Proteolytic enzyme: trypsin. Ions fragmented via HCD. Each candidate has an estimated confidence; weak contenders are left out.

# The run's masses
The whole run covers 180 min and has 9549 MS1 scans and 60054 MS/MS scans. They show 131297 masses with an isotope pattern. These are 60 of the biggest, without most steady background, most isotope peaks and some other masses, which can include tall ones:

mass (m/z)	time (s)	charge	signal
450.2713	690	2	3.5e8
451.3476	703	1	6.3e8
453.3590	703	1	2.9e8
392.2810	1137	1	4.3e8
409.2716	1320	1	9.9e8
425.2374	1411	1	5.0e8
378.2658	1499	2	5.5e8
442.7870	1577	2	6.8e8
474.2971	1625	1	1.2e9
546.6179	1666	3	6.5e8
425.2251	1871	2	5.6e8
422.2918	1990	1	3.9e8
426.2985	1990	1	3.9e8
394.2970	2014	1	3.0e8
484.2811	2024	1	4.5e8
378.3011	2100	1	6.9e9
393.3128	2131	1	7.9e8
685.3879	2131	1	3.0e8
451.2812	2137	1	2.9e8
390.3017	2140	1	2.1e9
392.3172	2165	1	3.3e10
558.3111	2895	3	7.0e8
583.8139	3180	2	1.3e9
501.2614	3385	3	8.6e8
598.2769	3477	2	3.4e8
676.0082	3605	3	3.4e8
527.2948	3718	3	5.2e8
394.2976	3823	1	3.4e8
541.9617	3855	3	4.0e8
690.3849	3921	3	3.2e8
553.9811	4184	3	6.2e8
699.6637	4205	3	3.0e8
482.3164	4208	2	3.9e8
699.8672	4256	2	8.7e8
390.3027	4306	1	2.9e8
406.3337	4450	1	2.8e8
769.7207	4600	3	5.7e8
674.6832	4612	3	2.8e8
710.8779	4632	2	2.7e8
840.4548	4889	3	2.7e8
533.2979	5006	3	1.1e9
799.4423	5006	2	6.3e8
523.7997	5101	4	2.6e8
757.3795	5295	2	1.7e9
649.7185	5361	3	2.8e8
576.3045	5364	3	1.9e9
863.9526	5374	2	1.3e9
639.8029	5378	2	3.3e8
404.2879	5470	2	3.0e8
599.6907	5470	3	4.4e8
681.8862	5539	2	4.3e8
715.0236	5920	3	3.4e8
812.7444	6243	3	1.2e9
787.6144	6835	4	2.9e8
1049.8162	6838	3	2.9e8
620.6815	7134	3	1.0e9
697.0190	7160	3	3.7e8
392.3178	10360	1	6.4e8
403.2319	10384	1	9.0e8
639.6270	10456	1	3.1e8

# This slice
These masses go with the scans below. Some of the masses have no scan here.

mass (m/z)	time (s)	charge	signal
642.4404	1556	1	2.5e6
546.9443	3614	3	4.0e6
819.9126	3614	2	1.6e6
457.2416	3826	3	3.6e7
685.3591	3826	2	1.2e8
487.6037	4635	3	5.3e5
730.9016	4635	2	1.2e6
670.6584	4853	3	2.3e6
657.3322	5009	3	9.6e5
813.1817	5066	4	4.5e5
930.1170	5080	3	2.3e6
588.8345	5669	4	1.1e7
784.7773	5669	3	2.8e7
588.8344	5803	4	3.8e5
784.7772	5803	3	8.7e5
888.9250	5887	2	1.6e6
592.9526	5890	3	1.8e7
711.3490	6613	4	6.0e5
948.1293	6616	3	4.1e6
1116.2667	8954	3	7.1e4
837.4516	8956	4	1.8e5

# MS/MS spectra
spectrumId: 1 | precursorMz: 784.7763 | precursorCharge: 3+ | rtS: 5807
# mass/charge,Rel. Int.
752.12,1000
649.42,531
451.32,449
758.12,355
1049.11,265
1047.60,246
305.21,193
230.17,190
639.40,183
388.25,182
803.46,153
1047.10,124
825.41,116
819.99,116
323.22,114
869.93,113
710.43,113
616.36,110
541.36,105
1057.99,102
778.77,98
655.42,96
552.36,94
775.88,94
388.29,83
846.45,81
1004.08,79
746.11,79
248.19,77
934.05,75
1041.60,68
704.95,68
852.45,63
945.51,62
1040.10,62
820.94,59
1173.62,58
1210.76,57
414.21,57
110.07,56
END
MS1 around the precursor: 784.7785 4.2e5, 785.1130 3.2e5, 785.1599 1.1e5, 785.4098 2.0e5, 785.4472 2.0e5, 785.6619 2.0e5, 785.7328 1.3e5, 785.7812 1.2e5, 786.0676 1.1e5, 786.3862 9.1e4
Hits: {"[TMTpro]-T[Phospho]LDTEVVEK[TMTpro]PTK[TMTpro]": 0.99}
Matched peaks:
305.21,tag ion
451.32,y1
541.36,y4^2
552.36,y2
616.36,b3-H3PO4
649.42,y3
655.42,y6^2
704.95,y7^2
752.12,precursor-H3PO4^3
778.77,precursor-H2O^3
803.46,b9-H3PO4^2
819.99,y9^2
846.45,b5-H3PO4
852.45,b9^2
934.05,y11^2
945.51,b6-H3PO4
1173.62,b8-H3PO4
1210.76,y5

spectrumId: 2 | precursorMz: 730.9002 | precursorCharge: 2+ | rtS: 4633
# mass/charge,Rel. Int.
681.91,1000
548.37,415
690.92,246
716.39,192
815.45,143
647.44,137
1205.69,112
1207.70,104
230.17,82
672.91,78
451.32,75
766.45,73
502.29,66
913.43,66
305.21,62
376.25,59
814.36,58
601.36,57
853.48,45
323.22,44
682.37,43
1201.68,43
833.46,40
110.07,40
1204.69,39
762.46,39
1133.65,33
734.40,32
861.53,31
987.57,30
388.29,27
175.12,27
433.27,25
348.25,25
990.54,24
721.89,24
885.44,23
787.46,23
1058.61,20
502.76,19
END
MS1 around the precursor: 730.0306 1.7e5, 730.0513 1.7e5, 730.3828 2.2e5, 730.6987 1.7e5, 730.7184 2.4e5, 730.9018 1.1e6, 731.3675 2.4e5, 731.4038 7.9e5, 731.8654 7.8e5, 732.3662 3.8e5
Hits: {"[TMTpro]-AGS[Phospho]VDVPK[TMTpro]": 0.99}
Matched peaks:
305.21,tag ion
348.25,a1
376.25,b1
433.27,b2
451.32,y1
502.29,b3-H3PO4
548.37,y2
601.36,b4-H3PO4
647.44,y3
681.91,precursor-H3PO4^2
716.39,b5-H3PO4
721.89,precursor-H2O^2
762.46,y4
814.36,b5
815.45,b6-H3PO4
861.53,y5
885.44,a6
913.43,b6
987.57,y7-H3PO4

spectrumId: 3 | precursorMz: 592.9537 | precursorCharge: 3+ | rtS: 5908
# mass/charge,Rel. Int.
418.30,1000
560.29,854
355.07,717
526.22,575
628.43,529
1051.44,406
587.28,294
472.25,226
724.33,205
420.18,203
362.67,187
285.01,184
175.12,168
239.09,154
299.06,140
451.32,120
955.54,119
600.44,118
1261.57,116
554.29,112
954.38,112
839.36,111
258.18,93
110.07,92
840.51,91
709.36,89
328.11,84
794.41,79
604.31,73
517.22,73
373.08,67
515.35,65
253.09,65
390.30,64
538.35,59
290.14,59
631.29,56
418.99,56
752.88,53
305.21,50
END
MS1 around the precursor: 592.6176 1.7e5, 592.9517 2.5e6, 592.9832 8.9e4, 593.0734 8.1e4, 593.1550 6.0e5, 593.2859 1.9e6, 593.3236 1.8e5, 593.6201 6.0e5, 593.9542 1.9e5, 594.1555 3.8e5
Hits: {"[TMTpro]-LPLPDDHDLS[Phospho]DR": 0.98}
Matched peaks:
110.07,H immonium
175.12,y1
253.09,int DH
290.14,y2
305.21,tag ion
328.11,int PDD
362.67,y6-H3PO4^2
390.30,a1
418.30,b1
420.18,y7-H3PO4^2
472.25,y4-H3PO4
515.35,b2
526.22,y9-H3PO4^2
560.29,precursor-H3PO4^3
587.28,precursor-NH3^3
600.44,a3
604.31,b8^2
628.43,b3
631.29,y11-H3PO4^2
724.33,y6-H3PO4
752.88,b11-H3PO4^2
839.36,y7-H3PO4
840.51,b5
954.38,y8-H3PO4
955.54,b6
1051.44,y9-H3PO4
1261.57,y11-H3PO4

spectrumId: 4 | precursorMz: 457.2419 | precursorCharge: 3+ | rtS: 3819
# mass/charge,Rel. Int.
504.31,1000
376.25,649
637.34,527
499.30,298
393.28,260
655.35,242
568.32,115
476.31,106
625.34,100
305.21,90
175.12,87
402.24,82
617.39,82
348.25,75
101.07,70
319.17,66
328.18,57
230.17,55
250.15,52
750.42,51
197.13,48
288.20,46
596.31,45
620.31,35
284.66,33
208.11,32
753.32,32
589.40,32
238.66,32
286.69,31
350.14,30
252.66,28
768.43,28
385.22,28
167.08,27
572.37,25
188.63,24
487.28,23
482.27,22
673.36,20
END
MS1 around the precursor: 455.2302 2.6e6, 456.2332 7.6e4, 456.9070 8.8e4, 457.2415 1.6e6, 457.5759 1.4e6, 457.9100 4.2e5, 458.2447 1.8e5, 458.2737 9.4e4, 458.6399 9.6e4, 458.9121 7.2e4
Hits: {"[TMTpro]-AQISS[Phospho]PNLR": 0.98}
Matched peaks:
101.07,Q immonium
175.12,y1
250.15,y4^2
284.66,y5-H3PO4^2
288.20,y2
305.21,tag ion
328.18,y6-H3PO4^2
348.25,a1
376.25,b1
385.22,y3-NH3
402.24,y3
476.31,a2
482.27,y4-NH3
487.28,b2-NH3
499.30,y4
504.31,b2
568.32,y5-H3PO4
589.40,a3
617.39,b3
655.35,y6-H3PO4
753.32,y6
768.43,y7-H3PO4

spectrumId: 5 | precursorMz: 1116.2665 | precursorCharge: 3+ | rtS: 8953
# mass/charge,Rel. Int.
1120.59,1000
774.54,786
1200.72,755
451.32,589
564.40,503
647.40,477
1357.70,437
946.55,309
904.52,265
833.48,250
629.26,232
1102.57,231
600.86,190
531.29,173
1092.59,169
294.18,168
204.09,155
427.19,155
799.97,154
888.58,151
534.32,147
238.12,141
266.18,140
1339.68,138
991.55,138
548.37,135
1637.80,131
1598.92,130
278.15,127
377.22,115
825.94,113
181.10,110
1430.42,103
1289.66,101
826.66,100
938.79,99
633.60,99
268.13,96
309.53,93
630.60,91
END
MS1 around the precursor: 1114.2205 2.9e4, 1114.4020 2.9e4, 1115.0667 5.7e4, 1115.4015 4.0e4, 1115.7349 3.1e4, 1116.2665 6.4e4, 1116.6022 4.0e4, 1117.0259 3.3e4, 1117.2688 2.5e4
Hits: {"[TMTpro]-TQLWASEPGT[Phospho]PPVPTSLPSQNPILK[TMTpro]": 0.99}
Matched peaks:
294.18,int PPV
427.19,int PSQN
451.32,y1
534.32,b2
564.40,y2
600.86,y8^2
629.26,int PGT[Phospho]PPV
647.40,b3
774.54,y4
799.97,y12^2
833.48,b4
888.58,y5
904.52,b5
946.55,y15^2
991.55,b6
1092.59,a7
1102.57,b7-H2O
1120.59,b7
1200.72,y8
1357.70,b10-H3PO4
1598.92,y12

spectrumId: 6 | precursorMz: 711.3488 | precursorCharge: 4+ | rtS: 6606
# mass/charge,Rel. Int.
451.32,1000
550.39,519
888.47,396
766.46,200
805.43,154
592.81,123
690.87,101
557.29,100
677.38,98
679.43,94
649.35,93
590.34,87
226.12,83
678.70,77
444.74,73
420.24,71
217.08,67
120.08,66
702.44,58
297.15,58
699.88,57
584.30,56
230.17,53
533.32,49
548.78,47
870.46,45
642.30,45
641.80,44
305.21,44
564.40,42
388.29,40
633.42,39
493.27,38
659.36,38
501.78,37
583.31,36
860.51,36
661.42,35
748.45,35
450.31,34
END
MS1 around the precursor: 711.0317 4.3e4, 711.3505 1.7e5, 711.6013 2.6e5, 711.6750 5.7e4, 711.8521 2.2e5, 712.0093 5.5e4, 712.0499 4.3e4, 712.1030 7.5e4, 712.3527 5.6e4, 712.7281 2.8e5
Hits: {"[TMTpro]-DLGSQT[Phospho]PQALTFNDGM[Oxidation]SEVK[TMTpro]": 0.99}
Matched peaks:
120.08,F immonium
217.08,int SE
226.12,int PQ
297.15,int PQA
305.21,tag ion
420.24,b1
451.32,y1
533.32,b2
550.39,y2
590.34,b3
659.36,b4-H2O
661.42,y3-H2O
677.38,b4
679.43,y3
748.45,y4-H2O
766.46,y4
805.43,b5
888.47,b6-H3PO4

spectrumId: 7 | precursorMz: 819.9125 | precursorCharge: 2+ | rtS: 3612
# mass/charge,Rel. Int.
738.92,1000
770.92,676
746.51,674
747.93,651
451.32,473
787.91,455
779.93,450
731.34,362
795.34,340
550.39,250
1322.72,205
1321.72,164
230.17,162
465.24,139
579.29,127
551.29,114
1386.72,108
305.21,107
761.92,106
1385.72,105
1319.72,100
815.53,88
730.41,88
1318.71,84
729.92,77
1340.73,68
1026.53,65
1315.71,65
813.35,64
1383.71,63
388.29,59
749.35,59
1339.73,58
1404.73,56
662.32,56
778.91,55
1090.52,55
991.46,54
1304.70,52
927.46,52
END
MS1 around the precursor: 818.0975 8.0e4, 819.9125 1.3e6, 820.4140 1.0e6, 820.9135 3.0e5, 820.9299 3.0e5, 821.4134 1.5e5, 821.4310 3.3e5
Hits: {"[TMTpro]-C[Carbamidomethyl]NM[Oxidation]S[Phospho]PVVK[TMTpro]": 0.99}
Matched peaks:
305.21,tag ion
451.32,y1
465.24,b1
550.39,y2
551.29,a2
579.29,b2
662.32,b3-CH4SO
746.51,y4
770.92,precursor-H3PO4^2
787.91,precursor-CH4SO^2
795.34,b4-H3PO4
815.53,y5-H3PO4
991.46,b6-H3PO4
1090.52,b7-H3PO4

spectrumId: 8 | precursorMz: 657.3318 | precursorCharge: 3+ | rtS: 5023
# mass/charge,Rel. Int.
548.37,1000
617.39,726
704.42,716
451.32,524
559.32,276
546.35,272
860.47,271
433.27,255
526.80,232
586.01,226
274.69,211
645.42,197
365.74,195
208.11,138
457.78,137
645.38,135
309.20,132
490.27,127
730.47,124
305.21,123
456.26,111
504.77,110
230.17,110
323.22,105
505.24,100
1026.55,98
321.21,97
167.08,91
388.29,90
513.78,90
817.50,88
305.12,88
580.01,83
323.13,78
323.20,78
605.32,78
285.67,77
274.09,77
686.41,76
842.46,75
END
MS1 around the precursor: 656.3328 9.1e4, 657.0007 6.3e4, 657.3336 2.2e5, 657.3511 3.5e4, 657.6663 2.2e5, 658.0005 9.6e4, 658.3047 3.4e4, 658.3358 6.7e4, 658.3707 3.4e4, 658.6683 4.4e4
Hits: {"[TMTpro]-QIASSS[Phospho]PSLS[Phospho]PK[TMTpro]": 0.80, "[TMTpro]-QIASS[Phospho]SPSLS[Phospho]PK[TMTpro]": 0.15}
The doubt is over which residue is modified.
Matched peaks (best match):
274.69,y2^2
305.21,tag ion
309.20,y3-H3PO4^2
365.74,y4-H3PO4^2
433.27,b1
451.32,y1
457.78,y6-H3PO4^2
546.35,b2
548.37,y2
617.39,b3
686.41,b4-H2O
704.42,b4
730.47,y4-H3PO4
817.50,y5-H3PO4
860.47,b6-H3PO4

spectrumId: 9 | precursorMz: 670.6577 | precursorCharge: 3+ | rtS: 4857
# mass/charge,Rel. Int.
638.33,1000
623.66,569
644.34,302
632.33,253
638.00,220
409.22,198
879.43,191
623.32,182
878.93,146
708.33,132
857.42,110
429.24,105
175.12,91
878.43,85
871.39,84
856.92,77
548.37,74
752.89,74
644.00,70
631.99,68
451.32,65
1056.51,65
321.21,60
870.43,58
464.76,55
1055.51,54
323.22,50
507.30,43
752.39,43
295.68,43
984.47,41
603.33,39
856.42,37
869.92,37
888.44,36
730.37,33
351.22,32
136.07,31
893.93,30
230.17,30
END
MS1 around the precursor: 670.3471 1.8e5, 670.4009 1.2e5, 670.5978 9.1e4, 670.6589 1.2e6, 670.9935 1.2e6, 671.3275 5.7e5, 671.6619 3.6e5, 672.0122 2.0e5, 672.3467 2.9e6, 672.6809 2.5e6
Hits: {"[TMTpro]-ERPTS[Phospho]AIYPSDSFR": 0.80, "[TMTpro]-ERPT[Phospho]SAIYPSDSFR": 0.20}
The doubt is over which residue is modified.
Matched peaks (best match):
136.07,Y immonium
175.12,y1
295.68,b2^2
409.22,y3
429.24,b5-H3PO4^2
464.76,b6-H3PO4^2
638.00,precursor-H3PO4^3
708.33,y6
752.39,b11-H3PO4^2
752.89,b11-H3PO4^2 M+1
871.39,y7
984.47,y8
1055.51,y9
1056.51,y9 M+1

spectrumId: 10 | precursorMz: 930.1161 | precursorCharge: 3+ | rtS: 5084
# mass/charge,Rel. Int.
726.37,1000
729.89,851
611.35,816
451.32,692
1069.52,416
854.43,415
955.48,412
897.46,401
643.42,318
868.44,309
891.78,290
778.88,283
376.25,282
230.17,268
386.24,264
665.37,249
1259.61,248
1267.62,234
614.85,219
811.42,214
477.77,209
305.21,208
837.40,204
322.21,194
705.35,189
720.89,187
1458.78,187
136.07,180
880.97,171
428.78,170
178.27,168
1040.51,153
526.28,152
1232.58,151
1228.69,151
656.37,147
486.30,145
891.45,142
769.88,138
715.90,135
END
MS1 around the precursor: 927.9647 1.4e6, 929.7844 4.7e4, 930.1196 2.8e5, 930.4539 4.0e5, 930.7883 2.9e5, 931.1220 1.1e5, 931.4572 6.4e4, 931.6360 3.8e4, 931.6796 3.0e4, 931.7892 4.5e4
Hits: {"[TMTpro]-RLS[Phospho]QISAGETEYNTQDC[Carbamidomethyl]K[TMTpro]": 0.95}
Matched peaks:
136.07,Y immonium
305.21,tag ion
322.21,b3-H3PO4^2
386.24,b4-H3PO4^2
451.32,y1
486.30,b6-H3PO4^2
526.28,b6-H2O^2
611.35,y2
614.85,b9-H3PO4^2
643.42,b3-H3PO4
665.37,b10-H3PO4^2
705.35,b10-H2O^2
726.37,y3
729.89,b11-H3PO4^2
769.88,b11-H2O^2
778.88,b11^2
811.42,b12-H3PO4^2
837.40,y4-NH3
854.43,y4
868.44,b13-H3PO4^2
897.46,precursor-H3PO4^3
955.48,y5
1040.51,b16-H3PO4^2
1069.52,y6
1228.69,b9-H3PO4
1232.58,y7
1458.78,b11-H3PO4

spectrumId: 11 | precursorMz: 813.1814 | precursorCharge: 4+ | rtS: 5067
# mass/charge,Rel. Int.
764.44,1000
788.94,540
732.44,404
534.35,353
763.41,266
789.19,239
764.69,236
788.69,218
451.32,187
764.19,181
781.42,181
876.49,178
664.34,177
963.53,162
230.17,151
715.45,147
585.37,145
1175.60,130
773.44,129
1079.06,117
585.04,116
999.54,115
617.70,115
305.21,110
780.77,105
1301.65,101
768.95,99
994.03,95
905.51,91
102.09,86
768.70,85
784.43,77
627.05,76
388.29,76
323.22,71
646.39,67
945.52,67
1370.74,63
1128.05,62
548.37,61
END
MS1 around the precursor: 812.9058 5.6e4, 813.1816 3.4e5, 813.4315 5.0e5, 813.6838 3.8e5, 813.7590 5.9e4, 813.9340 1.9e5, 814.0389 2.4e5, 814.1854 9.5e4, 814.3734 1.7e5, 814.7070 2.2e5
Hits: {"[TMTpro]-TEEVLSPDGS[Phospho]PSK[TMTpro]S[Phospho]PSK[TMTpro]K[TMTpro]": 0.60, "[TMTpro]-TEEVLSPDGS[Phospho]PS[Phospho]K[TMTpro]SPSK[TMTpro]K[TMTpro]": 0.10, "[TMTpro]-TEEVLSPDGSPS[Phospho]K[TMTpro]S[Phospho]PSK[TMTpro]K[TMTpro]": 0.10}
The doubt is over which residue is modified.
Matched peaks (best match):
305.21,tag ion
451.32,y1
534.35,y4^2
617.70,y8^3
664.34,b3
763.41,b4
788.69,precursor-H3PO4^4
788.94,precursor-H3PO4^4 M+1
789.19,precursor-H3PO4^4 M+2
876.49,b5
945.52,b6-H2O
963.53,b6
1175.60,b8
1301.65,b10-H3PO4

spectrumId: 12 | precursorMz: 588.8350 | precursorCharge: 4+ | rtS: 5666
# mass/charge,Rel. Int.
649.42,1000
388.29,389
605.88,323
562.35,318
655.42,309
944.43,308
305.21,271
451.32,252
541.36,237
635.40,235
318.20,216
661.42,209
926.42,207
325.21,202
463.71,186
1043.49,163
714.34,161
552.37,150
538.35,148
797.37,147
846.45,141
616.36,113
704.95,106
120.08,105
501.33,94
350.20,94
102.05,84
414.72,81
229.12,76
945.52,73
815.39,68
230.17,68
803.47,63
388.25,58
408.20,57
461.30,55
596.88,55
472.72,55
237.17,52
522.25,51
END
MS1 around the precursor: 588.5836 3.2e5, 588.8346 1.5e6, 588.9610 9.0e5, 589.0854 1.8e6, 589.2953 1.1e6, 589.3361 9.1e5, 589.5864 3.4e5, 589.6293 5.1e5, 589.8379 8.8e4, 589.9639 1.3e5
Same neutral mass as scan 1, in a different charge state, but 2 min earlier. Recurring here: scan 1's y1, y2, y3, y4^2, y6^2 and y7^2.
Hits: {"[TMTpro]-T[Phospho]LDTEVVEK[TMTpro]PTK[TMTpro]": 0.99}
Matched peaks:
102.05,E immonium
229.12,int LD
305.21,tag ion
325.21,y3^2
451.32,y1
501.33,b2-H3PO4
541.36,y4^2
552.37,y2
562.35,int EK[TMTpro]
596.88,y5-H2O^2
605.88,y5^2
616.36,b3-H3PO4
649.42,y3
655.42,y6^2
661.42,int VEK[TMTpro]
704.95,y7^2
714.34,b3
797.37,b4-H2O
803.47,b9-H3PO4^2
815.39,b4
846.45,b5-H3PO4
926.42,b5-H2O
944.43,b5
945.52,b6-H3PO4
1043.49,b6

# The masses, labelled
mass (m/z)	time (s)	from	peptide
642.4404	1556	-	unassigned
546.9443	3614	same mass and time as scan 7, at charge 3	[TMTpro]-C[Carbamidomethyl]NM[Oxidation]S[Phospho]PVVK[TMTpro]
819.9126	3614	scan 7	[TMTpro]-C[Carbamidomethyl]NM[Oxidation]S[Phospho]PVVK[TMTpro]
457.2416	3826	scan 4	[TMTpro]-AQISS[Phospho]PNLR
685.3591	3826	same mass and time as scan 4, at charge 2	[TMTpro]-AQISS[Phospho]PNLR
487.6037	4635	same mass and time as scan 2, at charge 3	[TMTpro]-AGS[Phospho]VDVPK[TMTpro]
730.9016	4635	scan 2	[TMTpro]-AGS[Phospho]VDVPK[TMTpro]
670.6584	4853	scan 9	[TMTpro]-ERPTS[Phospho]AIYPSDSFR (site uncertain)
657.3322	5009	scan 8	[TMTpro]-QIASSS[Phospho]PSLS[Phospho]PK[TMTpro] (site uncertain)
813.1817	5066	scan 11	[TMTpro]-TEEVLSPDGS[Phospho]PSK[TMTpro]S[Phospho]PSK[TMTpro]K[TMTpro] (site uncertain)
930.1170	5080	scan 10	[TMTpro]-RLS[Phospho]QISAGETEYNTQDC[Carbamidomethyl]K[TMTpro]
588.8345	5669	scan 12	[TMTpro]-T[Phospho]LDTEVVEK[TMTpro]PTK[TMTpro]
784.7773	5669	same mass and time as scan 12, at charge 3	[TMTpro]-T[Phospho]LDTEVVEK[TMTpro]PTK[TMTpro]
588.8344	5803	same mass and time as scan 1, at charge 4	[TMTpro]-T[Phospho]LDTEVVEK[TMTpro]PTK[TMTpro]
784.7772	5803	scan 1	[TMTpro]-T[Phospho]LDTEVVEK[TMTpro]PTK[TMTpro]
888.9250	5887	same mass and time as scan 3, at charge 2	[TMTpro]-LPLPDDHDLS[Phospho]DR
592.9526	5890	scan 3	[TMTpro]-LPLPDDHDLS[Phospho]DR
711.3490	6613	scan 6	[TMTpro]-DLGSQT[Phospho]PQALTFNDGM[Oxidation]SEVK[TMTpro]
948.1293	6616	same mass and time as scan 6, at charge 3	[TMTpro]-DLGSQT[Phospho]PQALTFNDGM[Oxidation]SEVK[TMTpro]
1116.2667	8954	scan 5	[TMTpro]-TQLWASEPGT[Phospho]PPVPTSLPSQNPILK[TMTpro]
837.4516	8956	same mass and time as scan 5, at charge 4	[TMTpro]-TQLWASEPGT[Phospho]PPVPTSLPSQNPILK[TMTpro]